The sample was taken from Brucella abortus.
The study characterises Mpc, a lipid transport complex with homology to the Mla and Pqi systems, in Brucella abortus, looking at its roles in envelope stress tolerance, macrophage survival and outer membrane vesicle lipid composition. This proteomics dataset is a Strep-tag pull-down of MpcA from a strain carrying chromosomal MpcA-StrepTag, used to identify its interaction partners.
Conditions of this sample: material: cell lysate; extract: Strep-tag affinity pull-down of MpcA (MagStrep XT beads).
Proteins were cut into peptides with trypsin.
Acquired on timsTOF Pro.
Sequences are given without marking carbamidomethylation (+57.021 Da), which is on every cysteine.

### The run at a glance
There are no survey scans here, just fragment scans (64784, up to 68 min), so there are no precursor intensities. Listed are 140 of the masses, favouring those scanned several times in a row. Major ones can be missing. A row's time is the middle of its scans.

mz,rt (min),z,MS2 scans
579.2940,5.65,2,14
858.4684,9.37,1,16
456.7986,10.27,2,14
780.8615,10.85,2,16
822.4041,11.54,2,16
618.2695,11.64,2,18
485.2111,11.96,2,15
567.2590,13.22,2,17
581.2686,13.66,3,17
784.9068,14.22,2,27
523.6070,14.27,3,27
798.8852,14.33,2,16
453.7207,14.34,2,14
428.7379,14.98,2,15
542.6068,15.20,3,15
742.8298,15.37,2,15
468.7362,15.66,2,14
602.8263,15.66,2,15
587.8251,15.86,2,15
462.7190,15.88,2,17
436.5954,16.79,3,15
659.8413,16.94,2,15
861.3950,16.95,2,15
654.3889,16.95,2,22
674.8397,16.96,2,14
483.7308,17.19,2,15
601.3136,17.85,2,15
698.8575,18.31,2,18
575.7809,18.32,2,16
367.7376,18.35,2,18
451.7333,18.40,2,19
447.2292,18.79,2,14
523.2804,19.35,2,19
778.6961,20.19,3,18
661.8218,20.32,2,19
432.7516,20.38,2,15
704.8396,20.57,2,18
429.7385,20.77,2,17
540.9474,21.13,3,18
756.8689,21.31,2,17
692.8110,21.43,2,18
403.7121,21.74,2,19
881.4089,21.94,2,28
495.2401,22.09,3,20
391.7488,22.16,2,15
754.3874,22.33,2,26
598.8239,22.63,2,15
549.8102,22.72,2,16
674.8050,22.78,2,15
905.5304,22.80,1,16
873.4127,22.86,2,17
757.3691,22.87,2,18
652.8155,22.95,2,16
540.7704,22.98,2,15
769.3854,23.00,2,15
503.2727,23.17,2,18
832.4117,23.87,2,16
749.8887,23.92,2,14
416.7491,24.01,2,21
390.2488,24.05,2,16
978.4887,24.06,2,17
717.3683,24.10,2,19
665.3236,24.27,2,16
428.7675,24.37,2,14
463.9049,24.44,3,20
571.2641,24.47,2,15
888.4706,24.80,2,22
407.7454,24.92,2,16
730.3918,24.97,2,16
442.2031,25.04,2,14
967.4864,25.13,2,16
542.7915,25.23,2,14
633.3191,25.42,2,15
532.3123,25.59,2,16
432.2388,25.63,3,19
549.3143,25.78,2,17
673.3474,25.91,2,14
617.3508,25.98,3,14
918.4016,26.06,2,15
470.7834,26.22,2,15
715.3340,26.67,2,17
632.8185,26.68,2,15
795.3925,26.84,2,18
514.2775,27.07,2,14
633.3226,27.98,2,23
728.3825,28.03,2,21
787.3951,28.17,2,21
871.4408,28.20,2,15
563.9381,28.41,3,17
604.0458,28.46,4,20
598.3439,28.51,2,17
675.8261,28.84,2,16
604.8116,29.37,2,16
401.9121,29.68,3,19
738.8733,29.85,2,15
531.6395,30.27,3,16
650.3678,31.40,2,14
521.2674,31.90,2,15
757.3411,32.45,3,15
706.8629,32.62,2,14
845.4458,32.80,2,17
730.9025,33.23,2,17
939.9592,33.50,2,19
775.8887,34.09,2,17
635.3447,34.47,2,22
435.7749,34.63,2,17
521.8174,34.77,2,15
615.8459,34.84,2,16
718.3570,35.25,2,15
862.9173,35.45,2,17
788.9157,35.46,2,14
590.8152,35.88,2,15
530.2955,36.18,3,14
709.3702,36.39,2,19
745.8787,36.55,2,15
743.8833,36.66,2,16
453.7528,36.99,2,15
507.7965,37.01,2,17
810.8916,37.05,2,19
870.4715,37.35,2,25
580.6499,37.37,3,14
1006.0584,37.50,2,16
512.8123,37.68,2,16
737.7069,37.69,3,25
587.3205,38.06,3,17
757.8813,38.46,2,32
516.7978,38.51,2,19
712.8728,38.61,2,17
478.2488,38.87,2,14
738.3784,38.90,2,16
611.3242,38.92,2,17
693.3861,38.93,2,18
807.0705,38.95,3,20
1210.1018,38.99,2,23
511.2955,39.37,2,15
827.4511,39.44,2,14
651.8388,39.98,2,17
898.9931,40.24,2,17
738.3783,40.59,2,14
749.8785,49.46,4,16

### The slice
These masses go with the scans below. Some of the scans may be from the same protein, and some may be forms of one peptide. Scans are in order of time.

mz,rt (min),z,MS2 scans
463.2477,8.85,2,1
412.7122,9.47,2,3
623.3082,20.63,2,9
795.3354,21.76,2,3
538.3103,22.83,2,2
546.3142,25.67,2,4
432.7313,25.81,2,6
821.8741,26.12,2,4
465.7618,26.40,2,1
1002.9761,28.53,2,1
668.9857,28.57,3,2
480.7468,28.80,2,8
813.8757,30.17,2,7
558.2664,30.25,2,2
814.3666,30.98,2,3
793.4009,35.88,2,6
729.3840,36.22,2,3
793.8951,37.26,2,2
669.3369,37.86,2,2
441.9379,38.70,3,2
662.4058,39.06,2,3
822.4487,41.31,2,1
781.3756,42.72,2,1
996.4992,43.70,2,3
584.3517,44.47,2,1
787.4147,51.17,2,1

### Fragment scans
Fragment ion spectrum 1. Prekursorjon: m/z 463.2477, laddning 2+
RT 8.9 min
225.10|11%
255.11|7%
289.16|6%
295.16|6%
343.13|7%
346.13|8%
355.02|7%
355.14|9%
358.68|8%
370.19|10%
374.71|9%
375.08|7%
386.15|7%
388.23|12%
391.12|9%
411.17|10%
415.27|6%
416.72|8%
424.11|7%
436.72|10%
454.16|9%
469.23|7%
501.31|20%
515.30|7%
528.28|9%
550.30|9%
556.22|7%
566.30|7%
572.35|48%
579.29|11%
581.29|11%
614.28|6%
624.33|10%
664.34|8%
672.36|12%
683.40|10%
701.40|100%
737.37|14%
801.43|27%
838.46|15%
Annotated peaks:
- y_2+ +NR, 289.16
- y_3+ +V, 388.23
- y_4+ +I, 501.31
- y_5+ +A, 572.35
- y_6+ +E, 701.40
- y_7+ +H, 838.46
- b_2+ +SH, 225.10
- y_6-H2O+, 683.40
Call: SHEAIVNR (0.99)
Protein: Methionine--tRNA ligase (metG, Q57DD3)

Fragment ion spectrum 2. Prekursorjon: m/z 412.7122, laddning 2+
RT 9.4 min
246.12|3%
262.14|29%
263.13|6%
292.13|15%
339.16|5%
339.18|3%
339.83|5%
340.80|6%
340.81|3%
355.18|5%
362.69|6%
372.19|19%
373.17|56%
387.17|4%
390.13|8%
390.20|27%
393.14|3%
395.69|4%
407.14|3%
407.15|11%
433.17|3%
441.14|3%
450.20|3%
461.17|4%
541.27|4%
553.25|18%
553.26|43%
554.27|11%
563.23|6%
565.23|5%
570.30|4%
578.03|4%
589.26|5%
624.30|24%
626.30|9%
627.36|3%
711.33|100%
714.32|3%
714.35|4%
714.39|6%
Annotated peaks:
- y_2+ +DK, 262.14
- y_3+ +Q, 390.20
- y_4+ +Y, 553.26
- y_5+ +A, 624.30
- y_6+ +S, 711.33
- y_3-H2O+, 372.19
- y_3-NH3+, 373.17
- int(YQ), 292.13
- int(YQD), 407.15
- int(SAYQ), 450.20
Call: LSAYQDK (0.99)
Protein: Methionine--tRNA ligase (metG, Q57DD3)

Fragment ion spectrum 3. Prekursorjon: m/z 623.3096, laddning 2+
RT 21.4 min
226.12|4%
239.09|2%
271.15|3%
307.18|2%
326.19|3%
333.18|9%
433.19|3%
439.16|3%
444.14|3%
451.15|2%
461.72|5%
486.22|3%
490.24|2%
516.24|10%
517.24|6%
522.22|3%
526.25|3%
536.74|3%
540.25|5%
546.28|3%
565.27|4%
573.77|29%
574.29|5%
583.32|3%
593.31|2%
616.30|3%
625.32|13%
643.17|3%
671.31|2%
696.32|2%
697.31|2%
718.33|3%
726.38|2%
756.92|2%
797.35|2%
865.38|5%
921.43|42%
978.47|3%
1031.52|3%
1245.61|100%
Annotated peaks:
- y_3+ +ADK, 333.18
- y_6+ +FSE, 696.32
- y_9+ +PGA, 921.43
- y_11++ +PQ, 573.77
- y_10-H2O++, 516.24
- y_11-NH3++, 565.27
- b_3-H2O+, 307.18
- prec+, 1245.61
- int(PGA), 226.12
Call: VPQPGAFSEADK (0.90)
Protein: Methionine--tRNA ligase (metG, Q57DD3)

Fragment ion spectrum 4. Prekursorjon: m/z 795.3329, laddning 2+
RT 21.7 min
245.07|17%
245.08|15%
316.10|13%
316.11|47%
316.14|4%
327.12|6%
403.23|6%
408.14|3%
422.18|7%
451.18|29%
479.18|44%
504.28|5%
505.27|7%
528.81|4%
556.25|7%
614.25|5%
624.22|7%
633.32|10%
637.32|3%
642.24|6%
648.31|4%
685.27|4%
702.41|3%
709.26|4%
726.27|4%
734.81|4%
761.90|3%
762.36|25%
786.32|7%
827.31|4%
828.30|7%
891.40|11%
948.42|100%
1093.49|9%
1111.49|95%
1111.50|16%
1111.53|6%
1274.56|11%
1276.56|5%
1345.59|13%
Annotated peaks:
- y_3+ +EVR, 403.23
- y_5+ +ET, 633.32
- y_6+ +E, 762.36
- y_7+ +E, 891.40
- y_8+ +G, 948.42
- y_9+ +Y, 1111.49
- y_9++, 556.25
- y_10+ +Y, 1274.56
- y_11+ +A, 1345.59
- b_2+ +DE, 245.08
- b_3+ +A, 316.11
- b_4+ +Y, 479.18
- b_5+ +Y, 642.24
- b_7+ +GE, 828.30
- b_5-H2O+, 624.22
- a_4+, 451.18
- a_5+, 614.25
- prec-H2O++, 786.32
Call: DEAYYGEEETEVR (0.99)
Protein: Methionine--tRNA ligase (metG, Q57DD3)

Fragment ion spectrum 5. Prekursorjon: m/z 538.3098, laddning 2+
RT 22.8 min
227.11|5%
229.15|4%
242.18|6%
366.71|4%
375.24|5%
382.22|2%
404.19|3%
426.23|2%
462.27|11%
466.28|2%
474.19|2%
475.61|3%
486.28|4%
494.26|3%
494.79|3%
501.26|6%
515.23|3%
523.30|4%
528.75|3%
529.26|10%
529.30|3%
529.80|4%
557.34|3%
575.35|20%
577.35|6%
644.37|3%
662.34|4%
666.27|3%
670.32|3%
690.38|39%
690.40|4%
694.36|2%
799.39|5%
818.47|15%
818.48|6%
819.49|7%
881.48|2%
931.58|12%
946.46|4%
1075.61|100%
Annotated peaks:
- y_3+ +ISR, 375.24
- y_4+ +S, 462.27
- y_5+ +L, 575.35
- y_6+ +D, 690.38
- y_7+ +K, 818.47
- y_8++ +L, 466.28
- y_9++ +G, 494.79
- b_5+, 501.26
- y_5-H2O+, 557.34
- prec-H2O++, 529.30
- prec+, 1075.61
- prec-H2O++ 13C, 529.80
Call: SGLKDLSISR (0.99)
Protein: Methionine--tRNA ligase (metG, Q57DD3)

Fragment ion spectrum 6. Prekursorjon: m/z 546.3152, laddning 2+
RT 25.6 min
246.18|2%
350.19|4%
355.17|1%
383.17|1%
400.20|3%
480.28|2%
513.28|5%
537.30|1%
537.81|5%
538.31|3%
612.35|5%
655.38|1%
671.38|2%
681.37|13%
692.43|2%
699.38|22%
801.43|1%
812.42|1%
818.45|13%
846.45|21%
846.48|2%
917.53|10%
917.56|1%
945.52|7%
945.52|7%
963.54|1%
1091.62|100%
Annotated peaks:
- y_2+ +VK, 246.18
- y_4+ +SF, 480.28
- y_6+ +IV, 692.43
- b_3+ +RNE, 400.20
- b_4+ +I, 513.28
- b_5+ +V, 612.35
- b_6+ +S, 699.38
- b_6++, 350.19
- b_7+ +F, 846.45
- b_8+ +V, 945.52
- b_3-NH3+, 383.17
- b_6-H2O+, 681.37
- a_6+, 671.38
- a_7+, 818.45
- a_8+, 917.53
- prec-H2O++, 537.30
- prec+, 1091.62
Call: RNEIVSFVK (0.99)
Protein: Methionine--tRNA ligase (metG, Q57DD3)

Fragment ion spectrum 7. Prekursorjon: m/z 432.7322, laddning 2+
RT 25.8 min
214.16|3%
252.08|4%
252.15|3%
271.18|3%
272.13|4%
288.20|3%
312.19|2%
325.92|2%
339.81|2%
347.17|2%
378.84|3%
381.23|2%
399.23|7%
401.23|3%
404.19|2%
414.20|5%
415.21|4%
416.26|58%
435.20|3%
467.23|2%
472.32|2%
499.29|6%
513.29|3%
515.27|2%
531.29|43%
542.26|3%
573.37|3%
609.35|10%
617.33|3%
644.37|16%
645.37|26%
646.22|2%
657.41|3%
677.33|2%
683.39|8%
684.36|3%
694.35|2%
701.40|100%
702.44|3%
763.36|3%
Annotated peaks:
- y_2+ +LR, 288.20
- y_3+ +Q, 416.26
- y_4+ +D, 531.29
- y_5+ +L, 644.37
- y_6+ +G, 701.40
- y_3-NH3+, 399.23
- y_4-H2O+, 513.29
- y_6-H2O+, 683.39
- y_6-NH3+, 684.36
- int(GLDQ), 414.20
Call: YGLDQLR (0.99)
Protein: Methionine--tRNA ligase (metG, Q57DD3)

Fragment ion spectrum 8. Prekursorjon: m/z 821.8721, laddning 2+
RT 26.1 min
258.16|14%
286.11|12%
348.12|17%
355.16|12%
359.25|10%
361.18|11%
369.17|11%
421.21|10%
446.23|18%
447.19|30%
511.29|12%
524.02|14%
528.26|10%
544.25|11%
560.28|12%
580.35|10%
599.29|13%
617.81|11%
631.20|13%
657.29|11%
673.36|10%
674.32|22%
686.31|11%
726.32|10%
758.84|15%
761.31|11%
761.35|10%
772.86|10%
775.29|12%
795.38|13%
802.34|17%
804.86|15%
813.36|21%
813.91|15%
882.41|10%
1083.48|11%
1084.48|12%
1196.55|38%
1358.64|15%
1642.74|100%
Annotated peaks:
- y_6+, 795.38
- y_7+ +S, 882.41
- y_9+ +NS, 1083.48
- y_10+ +L, 1196.55
- b_3+ +M(+15.99)AE, 348.12
- b_4+ +V, 447.19
- b_5+ +L, 560.28
- b_6+ +N, 674.32
- b_7+ +S, 761.35
- b_6-NH3+, 657.29
- prec-NH3++, 813.36
- prec+, 1642.74
- y_9+ 13C, 1084.48
Call: M(+15.99)AEVLNSSNDDYIR (0.90)
Protein: Methionine--tRNA ligase (metG, Q57DD3)

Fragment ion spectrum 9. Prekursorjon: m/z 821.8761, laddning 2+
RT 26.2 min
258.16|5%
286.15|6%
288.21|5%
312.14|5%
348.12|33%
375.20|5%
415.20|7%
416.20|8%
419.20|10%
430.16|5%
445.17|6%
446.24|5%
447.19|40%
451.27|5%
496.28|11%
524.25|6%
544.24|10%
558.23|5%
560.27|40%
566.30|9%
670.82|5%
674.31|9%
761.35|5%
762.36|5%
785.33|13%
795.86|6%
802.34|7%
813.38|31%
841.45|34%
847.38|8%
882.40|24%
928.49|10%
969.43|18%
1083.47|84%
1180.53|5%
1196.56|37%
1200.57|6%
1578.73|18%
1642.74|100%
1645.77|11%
The same precursor as scan 8 and at about the same time. Recurring here: scan 8's b_3+, b_4+, b_5+, b_6+, b_7+, y_7+, y_9+ and y_10+.
Annotated peaks:
- y_2+ +IR, 288.21
- y_3+ +Y, 451.27
- y_4+ +D, 566.30
- y_7+ +SND, 882.40
- y_8+ +S, 969.43
- y_9+ +N, 1083.47
- y_10+ +L, 1196.56
- b_3+ +M(+15.99)AE, 348.12
- b_4+ +V, 447.19
- b_5+ +L, 560.27
- b_6+ +N, 674.31
- b_7+ +S, 761.35
- b_5-CH4SO+, 496.28
- a_4+, 419.20
- prec+, 1642.74
Call: M(+15.99)AEVLNSSNDDYIR (0.99)
Protein: Methionine--tRNA ligase (metG, Q57DD3)
Further peaks fit a co-eluting peptide: VWEEGNSPALNAEAR, charge 2, m/z 821.90; its peaks: y_3+ 375.20, b_3+ 415.20, y_4+ 446.24, b_4+ 544.24, b_7+ 802.34, y_8+ 841.45, y_9+ 928.49

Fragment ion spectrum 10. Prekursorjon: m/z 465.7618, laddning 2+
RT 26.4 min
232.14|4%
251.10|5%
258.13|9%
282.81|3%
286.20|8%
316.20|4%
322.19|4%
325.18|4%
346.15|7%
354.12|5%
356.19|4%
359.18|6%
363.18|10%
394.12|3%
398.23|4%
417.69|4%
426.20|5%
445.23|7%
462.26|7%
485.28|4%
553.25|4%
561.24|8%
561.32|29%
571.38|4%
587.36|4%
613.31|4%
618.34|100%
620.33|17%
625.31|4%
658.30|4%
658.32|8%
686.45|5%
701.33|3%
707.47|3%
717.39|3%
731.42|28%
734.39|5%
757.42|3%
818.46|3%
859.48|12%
Annotated peaks:
- y_2+ +GR, 232.14
- y_3+ +M, 363.18
- y_4+ +V, 462.26
- y_5+ +V, 561.32
- y_6+ +G, 618.34
- y_7+ +I, 731.42
- y_9+ +GA, 859.48
- y_3-NH3+, 346.15
- y_4-NH3+, 445.23
Call: AGAIGVVMGR (0.99)
Protein: Hypothetical sugar-binding protein (BruAb2_0879, Q577B7)

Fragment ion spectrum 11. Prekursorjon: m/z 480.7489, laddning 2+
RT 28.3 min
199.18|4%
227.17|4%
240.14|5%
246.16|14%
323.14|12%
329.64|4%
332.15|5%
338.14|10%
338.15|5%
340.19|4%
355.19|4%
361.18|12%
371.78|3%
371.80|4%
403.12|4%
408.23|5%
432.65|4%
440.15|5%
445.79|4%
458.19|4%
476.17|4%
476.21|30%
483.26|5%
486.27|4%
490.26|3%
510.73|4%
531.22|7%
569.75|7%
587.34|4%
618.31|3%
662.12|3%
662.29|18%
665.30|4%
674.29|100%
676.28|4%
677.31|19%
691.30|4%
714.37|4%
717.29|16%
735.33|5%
Annotated peaks: no assignments
Call: no peptide assigned

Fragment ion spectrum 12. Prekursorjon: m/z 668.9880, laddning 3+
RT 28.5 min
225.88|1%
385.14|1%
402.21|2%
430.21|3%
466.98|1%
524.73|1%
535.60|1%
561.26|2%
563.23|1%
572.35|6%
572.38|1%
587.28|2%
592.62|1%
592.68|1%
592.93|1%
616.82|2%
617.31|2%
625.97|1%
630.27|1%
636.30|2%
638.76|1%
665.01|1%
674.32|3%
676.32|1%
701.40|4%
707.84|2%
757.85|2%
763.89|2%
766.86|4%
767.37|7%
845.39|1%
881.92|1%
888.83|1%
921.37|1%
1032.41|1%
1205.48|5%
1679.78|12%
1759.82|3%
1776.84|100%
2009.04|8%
Annotated peaks:
- y_5+, 572.35
- y_6+ +E, 701.40
- y_12++, 674.32
- y_14++ +GQ, 766.86
- y_15+ +F, 1679.78
- y_16+ +P, 1776.84
- y_17+++ +V, 625.97
- y_14-H2O++, 757.85
- y_16-NH3+, 1759.82
- int(PFGQ), 430.21
- y_14++ 13C, 767.37
Call: EVPFGQDGSYSHEAIVNR (0.90)
Protein: Methionine--tRNA ligase (metG, Q57DD3)

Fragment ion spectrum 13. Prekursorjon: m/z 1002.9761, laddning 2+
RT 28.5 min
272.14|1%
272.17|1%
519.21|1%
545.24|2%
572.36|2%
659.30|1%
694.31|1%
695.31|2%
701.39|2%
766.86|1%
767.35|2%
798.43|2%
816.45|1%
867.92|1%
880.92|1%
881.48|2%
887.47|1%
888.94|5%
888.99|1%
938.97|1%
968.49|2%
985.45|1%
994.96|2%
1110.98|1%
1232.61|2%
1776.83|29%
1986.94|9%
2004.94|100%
The same neutral mass as scan 12, at another charge and at about the same time. Recurring here: that scan's y_5+, y_6+, y_14++ and y_16+.
Annotated peaks:
- y_5+, 572.36
- y_6+ +E, 701.39
- y_11+, 1232.61
- y_14++ +GQD, 766.86
- y_16+ +PF, 1776.83
- y_16++, 888.94
- y_2-NH3+, 272.14
- prec+, 2004.94
Call: EVPFGQDGSYSHEAIVNR (0.90)
Protein: Methionine--tRNA ligase (metG, Q57DD3)

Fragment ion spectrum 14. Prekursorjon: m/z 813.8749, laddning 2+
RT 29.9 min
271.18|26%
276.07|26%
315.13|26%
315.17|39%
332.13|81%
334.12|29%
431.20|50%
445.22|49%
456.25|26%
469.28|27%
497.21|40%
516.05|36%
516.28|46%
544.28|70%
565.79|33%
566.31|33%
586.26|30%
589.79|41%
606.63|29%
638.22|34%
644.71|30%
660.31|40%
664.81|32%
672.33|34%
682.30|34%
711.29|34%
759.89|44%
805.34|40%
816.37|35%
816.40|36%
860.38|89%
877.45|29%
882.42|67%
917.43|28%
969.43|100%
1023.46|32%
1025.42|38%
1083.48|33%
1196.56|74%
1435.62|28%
Compared with scan 8, this peptide measures about 15.99 Da lighter. The peaks in common include scan 8's y_9+ and y_10+. Moved by the same mass: scan 8's b_3+ to 332.13, b_4+ to 431.20, b_5+ to 544.28.
Annotated peaks:
- y_8+, 969.43
- y_9+ +N, 1083.48
- y_10+ +L, 1196.56
- b_3+ +MAE, 332.13
- b_4+ +V, 431.20
- b_5+ +L, 544.28
- y_2-NH3+, 271.18
- y_10-H2O++, 589.79
- b_13-NH3+, 1435.62
- a_5+, 516.28
- int(EVLN), 456.25
Call: MAEVLNSSNDDYIR (0.90)
Protein: Methionine--tRNA ligase (metG, Q57DD3)

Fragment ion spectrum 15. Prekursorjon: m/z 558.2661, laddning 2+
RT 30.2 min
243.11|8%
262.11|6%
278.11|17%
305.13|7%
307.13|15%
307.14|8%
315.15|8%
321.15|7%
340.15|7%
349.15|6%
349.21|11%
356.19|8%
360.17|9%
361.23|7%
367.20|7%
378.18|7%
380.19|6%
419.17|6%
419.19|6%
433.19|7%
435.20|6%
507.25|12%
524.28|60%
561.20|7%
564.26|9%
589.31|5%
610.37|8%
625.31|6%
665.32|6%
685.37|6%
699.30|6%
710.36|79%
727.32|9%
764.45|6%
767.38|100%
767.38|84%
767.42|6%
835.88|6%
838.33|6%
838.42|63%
Annotated peaks:
- y_4+, 524.28
- y_5+ +W, 710.36
- y_6+ +G, 767.38
- y_7+ +A, 838.42
- b_3+ +GGY, 278.11
- b_4+ +A, 349.15
- y_4-NH3+, 507.25
- a_4+, 321.15
- int(AGW), 315.15
Call: GGYAGWYSVR (0.90)
Protein: Methionine--tRNA ligase (metG, Q57DD3)

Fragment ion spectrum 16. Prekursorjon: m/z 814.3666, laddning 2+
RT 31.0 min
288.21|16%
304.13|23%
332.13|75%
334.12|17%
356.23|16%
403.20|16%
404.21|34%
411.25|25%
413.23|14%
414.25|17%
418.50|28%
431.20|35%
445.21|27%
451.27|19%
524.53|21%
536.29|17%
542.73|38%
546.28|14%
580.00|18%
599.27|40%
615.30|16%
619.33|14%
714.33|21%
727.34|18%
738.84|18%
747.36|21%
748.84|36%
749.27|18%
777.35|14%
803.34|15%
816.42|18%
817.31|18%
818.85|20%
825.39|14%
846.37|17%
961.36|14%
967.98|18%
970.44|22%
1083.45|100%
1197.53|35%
Annotated peaks: no assignments
Call: none found

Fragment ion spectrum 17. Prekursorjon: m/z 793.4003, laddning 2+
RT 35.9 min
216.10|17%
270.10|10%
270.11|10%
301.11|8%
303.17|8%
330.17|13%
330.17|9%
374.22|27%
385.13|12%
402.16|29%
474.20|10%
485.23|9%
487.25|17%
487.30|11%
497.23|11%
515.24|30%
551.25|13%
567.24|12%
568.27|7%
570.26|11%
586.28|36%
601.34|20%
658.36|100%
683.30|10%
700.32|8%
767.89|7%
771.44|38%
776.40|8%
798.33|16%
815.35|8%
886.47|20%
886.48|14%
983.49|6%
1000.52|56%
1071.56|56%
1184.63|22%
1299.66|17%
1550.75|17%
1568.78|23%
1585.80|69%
Annotated peaks:
- y_3+ +AQR, 374.22
- y_4+ +L, 487.30
- y_5+ +N, 601.34
- y_6+ +G, 658.36
- y_7+ +L, 771.44
- y_8+ +D, 886.48
- y_9+ +N, 1000.52
- y_10+ +A, 1071.56
- y_11+ +L, 1184.63
- y_12+ +D, 1299.66
- b_2+ +TN, 216.10
- b_4+ +AD, 402.16
- b_5+ +L, 515.24
- b_6+ +A, 586.28
- b_7+ +N, 700.32
- b_8+ +D, 815.35
- y_9-NH3+, 983.49
- b_3-NH3+, 270.11
- b_4-NH3+, 385.13
- b_5-H2O+, 497.23
- b_6-H2O+, 568.27
- b_7-NH3+, 683.30
- b_8-NH3+, 798.33
- prec+, 1585.80
- int(NAD), 301.11
Call: TNADLANDLGNLAQR (0.99)
Protein: Methionine--tRNA ligase (metG, Q57DD3)

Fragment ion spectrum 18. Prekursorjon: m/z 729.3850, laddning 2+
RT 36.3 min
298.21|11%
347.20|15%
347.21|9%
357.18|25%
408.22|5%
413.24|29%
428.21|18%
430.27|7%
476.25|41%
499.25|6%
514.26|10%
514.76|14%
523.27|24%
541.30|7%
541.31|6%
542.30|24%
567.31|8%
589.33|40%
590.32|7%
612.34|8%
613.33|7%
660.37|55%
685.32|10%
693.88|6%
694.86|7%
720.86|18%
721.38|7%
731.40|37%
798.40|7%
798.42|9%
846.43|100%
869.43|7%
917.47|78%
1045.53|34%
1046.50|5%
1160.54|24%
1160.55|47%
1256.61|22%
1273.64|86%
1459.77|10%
Annotated peaks:
- y_3+ +TAR, 347.20
- y_4+ +E, 476.25
- y_5+ +L, 589.33
- y_6+ +A, 660.37
- y_7+ +A, 731.40
- y_8+ +D, 846.43
- y_9+ +A, 917.47
- y_10+ +Q, 1045.53
- y_10++, 523.27
- y_11+ +D, 1160.55
- y_12+ +L, 1273.64
- y_13++ +I, 693.88
- b_4+, 413.24
- b_5+ +Q, 541.30
- b_6+ +A, 612.34
- b_8+ +DA, 798.40
- b_9+ +A, 869.43
- y_10-H2O++, 514.26
- y_10-NH3++, 514.76
- y_12-NH3+, 1256.61
- prec-NH3++, 720.86
- int(LDQ), 357.18
Call: AILDQADAALETAR (0.99)
Protein: Methionine--tRNA ligase (metG, Q57DD3)

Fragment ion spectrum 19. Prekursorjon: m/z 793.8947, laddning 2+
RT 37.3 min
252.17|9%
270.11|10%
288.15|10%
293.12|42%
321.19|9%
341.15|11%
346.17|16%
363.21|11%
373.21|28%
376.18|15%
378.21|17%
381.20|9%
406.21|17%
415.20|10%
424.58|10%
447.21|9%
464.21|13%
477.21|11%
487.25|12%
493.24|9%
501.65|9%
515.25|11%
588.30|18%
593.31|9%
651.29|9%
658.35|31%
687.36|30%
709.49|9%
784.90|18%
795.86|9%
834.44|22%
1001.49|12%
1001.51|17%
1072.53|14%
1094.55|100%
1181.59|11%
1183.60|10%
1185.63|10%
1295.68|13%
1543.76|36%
Relative to scan 17, the neutral mass is about 0.99 Da heavier. Shared peaks include scan 17's b_5+ and y_6+. Moved by the same mass: that scan's y_9+ to 1001.51, y_10+ to 1072.53, y_11+ to 1185.63.
Annotated peaks:
- y_6+, 658.35
- y_9+ +N(+0.98)DL, 1001.51
- y_10+ +A, 1072.53
- y_11+ +L, 1185.63
- y_11++, 593.31
- b_5+, 515.25
- b_3-NH3+, 270.11
- a_5+, 487.25
- prec-H2O++, 784.90
Call: TNADLAN(+0.98)DLGNLAQR (0.60)
Protein: Methionine--tRNA ligase (metG, Q57DD3), if the peptide is right

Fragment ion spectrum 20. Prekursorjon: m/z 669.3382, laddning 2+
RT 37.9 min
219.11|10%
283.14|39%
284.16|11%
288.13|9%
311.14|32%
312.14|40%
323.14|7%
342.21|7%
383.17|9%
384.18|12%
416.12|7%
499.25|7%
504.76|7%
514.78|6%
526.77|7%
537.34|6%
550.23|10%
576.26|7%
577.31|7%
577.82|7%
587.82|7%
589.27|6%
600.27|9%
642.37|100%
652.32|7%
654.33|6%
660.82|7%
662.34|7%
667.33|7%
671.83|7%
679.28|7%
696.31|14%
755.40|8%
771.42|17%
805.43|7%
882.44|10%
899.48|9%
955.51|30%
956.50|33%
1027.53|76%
Annotated peaks:
- y_5+, 642.37
- y_6+ +E, 771.42
- y_7+ +Q, 899.48
- y_8+ +G, 956.50
- y_9+ +A, 1027.53
- b_2+ +YF, 311.14
- b_6+, 696.31
- y_3-NH3+, 342.21
- y_7-NH3+, 882.44
- b_5-NH3+, 550.23
- b_6-NH3+, 679.28
- a_2+, 283.14
- prec-NH3++, 660.82
Call: YFAGQEPWALR (0.99)
Protein: Methionine--tRNA ligase (metG, Q57DD3)

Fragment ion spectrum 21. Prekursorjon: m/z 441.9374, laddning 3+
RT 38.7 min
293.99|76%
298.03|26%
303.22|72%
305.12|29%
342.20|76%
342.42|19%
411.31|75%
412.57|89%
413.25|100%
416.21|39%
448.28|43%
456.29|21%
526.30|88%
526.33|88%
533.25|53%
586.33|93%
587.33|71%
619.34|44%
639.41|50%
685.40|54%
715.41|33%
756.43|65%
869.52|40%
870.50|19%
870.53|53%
Annotated peaks:
- y_2+ +KR, 303.22
- y_5+ +PAD, 586.33
- y_6+ +V, 685.40
- y_7+ +A, 756.43
- y_8+ +L, 869.52
- b_3+ +LLD, 342.20
- b_6+ +ILA, 639.41
Call: LLDILAVPADKR (0.99)
Protein: Methionine--tRNA ligase (metG, Q57DD3)

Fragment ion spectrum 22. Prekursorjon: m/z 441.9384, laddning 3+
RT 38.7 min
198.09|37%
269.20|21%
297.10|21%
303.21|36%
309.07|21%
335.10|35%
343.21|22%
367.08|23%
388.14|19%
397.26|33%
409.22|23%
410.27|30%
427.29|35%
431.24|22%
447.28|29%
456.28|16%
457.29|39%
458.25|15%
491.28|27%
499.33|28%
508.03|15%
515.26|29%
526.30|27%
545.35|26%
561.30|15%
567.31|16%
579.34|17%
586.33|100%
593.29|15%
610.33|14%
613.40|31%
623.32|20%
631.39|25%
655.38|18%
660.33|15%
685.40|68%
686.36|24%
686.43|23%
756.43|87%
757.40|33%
Same precursor as scan 21 and at about the same time. Recurring here: scan 21's y_2+, y_5+, y_6+ and y_7+.
Annotated peaks:
- y_2+ +KR, 303.21
- y_5+ +PAD, 586.33
- y_6+ +V, 685.40
- y_7+ +A, 756.43
Call: LLDILAVPADKR (0.90)
Protein: Methionine--tRNA ligase (metG, Q57DD3)

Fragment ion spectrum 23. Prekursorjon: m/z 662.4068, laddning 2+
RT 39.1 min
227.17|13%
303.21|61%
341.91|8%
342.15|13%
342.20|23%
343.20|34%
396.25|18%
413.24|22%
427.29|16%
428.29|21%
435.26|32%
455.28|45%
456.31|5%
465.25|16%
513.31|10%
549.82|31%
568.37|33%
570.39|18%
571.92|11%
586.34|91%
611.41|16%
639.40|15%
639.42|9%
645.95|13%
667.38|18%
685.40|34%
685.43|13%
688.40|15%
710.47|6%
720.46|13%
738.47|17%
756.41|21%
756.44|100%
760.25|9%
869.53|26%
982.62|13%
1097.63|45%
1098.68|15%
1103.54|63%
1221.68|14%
Same neutral mass as scan 22, in a different charge state and at about the same time. Recurring here: that scan's y_2+, y_5+, y_6+ and y_7+.
Annotated peaks:
- y_2+ +KR, 303.21
- y_5+ +PAD, 586.34
- y_6+ +V, 685.40
- y_6++, 343.20
- y_7+ +A, 756.44
- y_8+ +L, 869.53
- y_8++, 435.26
- y_9+ +I, 982.62
- y_10+ +D, 1097.63
- b_2+ +LL, 227.17
- b_3+ +D, 342.20
- b_4+ +I, 455.28
- b_5+ +L, 568.37
- b_6+ +A, 639.40
- b_7+ +V, 738.47
- y_6-H2O+, 667.38
- b_7-H2O+, 720.46
- a_4+, 427.29
- a_6+, 611.41
Call: LLDILAVPADKR (0.99)
Protein: Methionine--tRNA ligase (metG, Q57DD3)

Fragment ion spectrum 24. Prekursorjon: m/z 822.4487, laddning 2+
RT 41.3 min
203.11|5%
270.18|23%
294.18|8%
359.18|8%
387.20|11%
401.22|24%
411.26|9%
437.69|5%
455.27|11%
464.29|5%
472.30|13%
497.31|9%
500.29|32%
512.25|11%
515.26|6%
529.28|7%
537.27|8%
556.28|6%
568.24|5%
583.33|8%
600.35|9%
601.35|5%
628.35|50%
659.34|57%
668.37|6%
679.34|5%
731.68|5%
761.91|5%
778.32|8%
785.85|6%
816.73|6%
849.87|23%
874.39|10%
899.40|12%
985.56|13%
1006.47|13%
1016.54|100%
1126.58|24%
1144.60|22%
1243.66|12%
Annotated peaks:
- y_6+, 659.34
- y_9+ +PFI, 1016.54
- y_10+ +Q, 1144.60
- y_11+ +V, 1243.66
- b_3+ +VGI, 270.18
- b_4+ +M, 401.22
- b_5+ +V, 500.29
- b_6+ +Q, 628.35
- b_9+ +PFI, 985.56
- y_10-H2O+, 1126.58
- y_12-NH3++, 679.34
- a_6+, 600.35
- int(MVQ), 359.18
- int(PFIP), 455.27
Call: VGIMVQPFIPQSAEK (0.90)
Protein: Methionine--tRNA ligase (metG, Q57DD3)

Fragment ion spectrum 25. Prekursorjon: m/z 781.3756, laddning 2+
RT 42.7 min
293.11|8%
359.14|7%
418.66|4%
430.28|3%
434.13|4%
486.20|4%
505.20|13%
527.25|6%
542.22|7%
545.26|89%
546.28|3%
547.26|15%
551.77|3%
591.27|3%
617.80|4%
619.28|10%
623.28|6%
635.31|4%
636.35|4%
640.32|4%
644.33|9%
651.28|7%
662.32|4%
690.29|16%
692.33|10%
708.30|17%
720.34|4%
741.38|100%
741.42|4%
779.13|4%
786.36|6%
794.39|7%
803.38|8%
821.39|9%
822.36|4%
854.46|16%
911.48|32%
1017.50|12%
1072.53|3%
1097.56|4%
Annotated peaks:
- y_5+, 545.26
- y_6+ +V, 644.33
- y_7+ +P, 741.38
- y_8+ +I, 854.46
- y_9+ +G, 911.48
- y_10+ +W, 1097.56
- b_5+, 651.28
- b_6+ +G, 708.30
- b_7+ +I, 821.39
- b_9+ +PV, 1017.50
- y_5-H2O+, 527.25
- b_6-H2O+, 690.29
- b_7-H2O+, 803.38
- a_5+, 623.28
Call: TTFDWGIPVPGDEK (0.90)
Protein: Methionine--tRNA ligase (metG, Q57DD3)

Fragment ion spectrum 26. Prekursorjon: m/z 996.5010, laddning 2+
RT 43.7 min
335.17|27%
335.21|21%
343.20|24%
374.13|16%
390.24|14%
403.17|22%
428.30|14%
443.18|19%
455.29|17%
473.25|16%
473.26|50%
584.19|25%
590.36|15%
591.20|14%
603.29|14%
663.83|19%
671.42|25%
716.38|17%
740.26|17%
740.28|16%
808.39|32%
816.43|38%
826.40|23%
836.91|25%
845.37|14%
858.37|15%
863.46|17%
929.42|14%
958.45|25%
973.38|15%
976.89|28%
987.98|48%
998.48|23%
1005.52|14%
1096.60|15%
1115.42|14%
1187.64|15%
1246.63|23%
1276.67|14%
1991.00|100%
Annotated peaks:
- y_5+, 603.29
- y_6+ +I, 716.38
- y_7+ +F, 863.46
- b_4+, 455.29
- b_8-NH3+, 958.45
- prec-NH3++, 987.98
Call: LLDLYENNPGFIMPAER (0.90)
Protein: Methionine--tRNA ligase (metG, Q57DD3)

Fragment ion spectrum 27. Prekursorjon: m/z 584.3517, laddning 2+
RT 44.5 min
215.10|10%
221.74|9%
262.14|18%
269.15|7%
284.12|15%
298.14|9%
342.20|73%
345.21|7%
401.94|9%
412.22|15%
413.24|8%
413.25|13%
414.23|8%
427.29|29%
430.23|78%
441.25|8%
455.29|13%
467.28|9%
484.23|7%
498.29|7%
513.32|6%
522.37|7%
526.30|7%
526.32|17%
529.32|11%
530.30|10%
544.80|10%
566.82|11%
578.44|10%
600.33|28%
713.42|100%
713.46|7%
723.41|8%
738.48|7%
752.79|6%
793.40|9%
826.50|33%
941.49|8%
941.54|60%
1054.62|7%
Compared with scan 21, the neutral mass is about 156.10 Da lighter. Recurring here: that scan's b_3+. Moved by the same mass: that scan's y_5+ to 430.23 (y_4+ here), y_7+ to 600.33 (y_6+ here), y_8+ to 713.42 (y_7+ here).
Annotated peaks:
- y_2+ +DK, 262.14
- y_4+ +PA, 430.23
- y_6+ +AV, 600.33
- y_7+ +L, 713.42
- y_8+ +I, 826.50
- y_9+ +D, 941.54
- y_10+ +L, 1054.62
- b_3+ +LLD, 342.20
- b_4+ +I, 455.29
- b_7+ +LAV, 738.48
- y_4-H2O+, 412.22
- a_4+, 427.29
- int(DILA), 413.24
Call: LLDILAVPADK (0.99)
Protein: Methionine--tRNA ligase (metG, Q57DD3)

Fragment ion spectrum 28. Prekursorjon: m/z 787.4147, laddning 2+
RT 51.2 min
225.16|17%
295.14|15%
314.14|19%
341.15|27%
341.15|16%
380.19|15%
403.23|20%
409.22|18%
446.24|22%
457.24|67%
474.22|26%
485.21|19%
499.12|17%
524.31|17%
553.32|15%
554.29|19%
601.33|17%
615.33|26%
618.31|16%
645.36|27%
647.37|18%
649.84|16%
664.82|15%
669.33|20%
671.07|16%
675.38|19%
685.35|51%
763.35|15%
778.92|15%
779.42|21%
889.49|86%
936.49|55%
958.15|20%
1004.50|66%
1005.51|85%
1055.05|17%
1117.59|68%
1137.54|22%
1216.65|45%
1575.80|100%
Annotated peaks:
- y_3+ +VER, 403.23
- y_5+ +EL, 645.36
- y_7+ +PF, 889.49
- y_8+ +D, 1004.50
- y_9+ +I, 1117.59
- y_10+ +V, 1216.65
- b_5+, 457.24
- b_7+ +ID, 685.35
- b_4-NH3+, 341.15
- prec-NH3++, 778.92
- prec-NH3++ 13C, 779.42
Call: SVGNVIDPFELVER (0.90)
Protein: Methionine--tRNA ligase (metG, Q57DD3)

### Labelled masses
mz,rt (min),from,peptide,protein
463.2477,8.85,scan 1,SHEAIVNR,metG
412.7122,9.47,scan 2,LSAYQDK,metG
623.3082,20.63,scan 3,VPQPGAFSEADK,metG
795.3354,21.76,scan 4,DEAYYGEEETEVR,metG
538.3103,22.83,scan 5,SGLKDLSISR,metG
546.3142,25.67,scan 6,RNEIVSFVK,metG
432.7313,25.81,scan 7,YGLDQLR,metG
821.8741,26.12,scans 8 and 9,M(+15.99)AEVLNSSNDDYIR,metG
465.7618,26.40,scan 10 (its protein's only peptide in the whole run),AGAIGVVMGR,Hypothetical sugar-binding protein (Q577B7) (rests on one peptide)
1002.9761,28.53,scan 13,EVPFGQDGSYSHEAIVNR,metG
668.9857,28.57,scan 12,EVPFGQDGSYSHEAIVNR,metG
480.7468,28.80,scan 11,unlabelled,-
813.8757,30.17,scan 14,MAEVLNSSNDDYIR,metG
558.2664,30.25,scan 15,GGYAGWYSVR,metG
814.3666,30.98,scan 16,unlabelled,-
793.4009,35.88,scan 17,TNADLANDLGNLAQR,metG
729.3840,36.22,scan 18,AILDQADAALETAR,metG
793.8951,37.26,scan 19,TNADLAN(+0.98)DLGNLAQR (uncertain),"metG, if the peptide is right"
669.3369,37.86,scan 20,YFAGQEPWALR,metG
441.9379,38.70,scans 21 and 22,LLDILAVPADKR,metG
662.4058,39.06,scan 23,LLDILAVPADKR,metG
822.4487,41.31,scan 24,VGIMVQPFIPQSAEK,metG
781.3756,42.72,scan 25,TTFDWGIPVPGDEK,metG
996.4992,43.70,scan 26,LLDLYENNPGFIMPAER,metG
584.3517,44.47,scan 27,LLDILAVPADK,metG
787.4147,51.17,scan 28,SVGNVIDPFELVER,metG

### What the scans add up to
- Scans 1, 2, 3, 4, 5, 6, 7, 8, 9, 12, 13, 14, 15, 17, 18, 20, 21, 22, 23, 24, 25, 26, 27 and 28: 19 peptides of Methionine--tRNA ligase (metG, Q57DD3). These scans cover residues 82-95, 121-143, 168-224, 304-324, 330-362, 375-400, 425-435 and 456-482 of its 515 residues. Scan 19 may belong here too.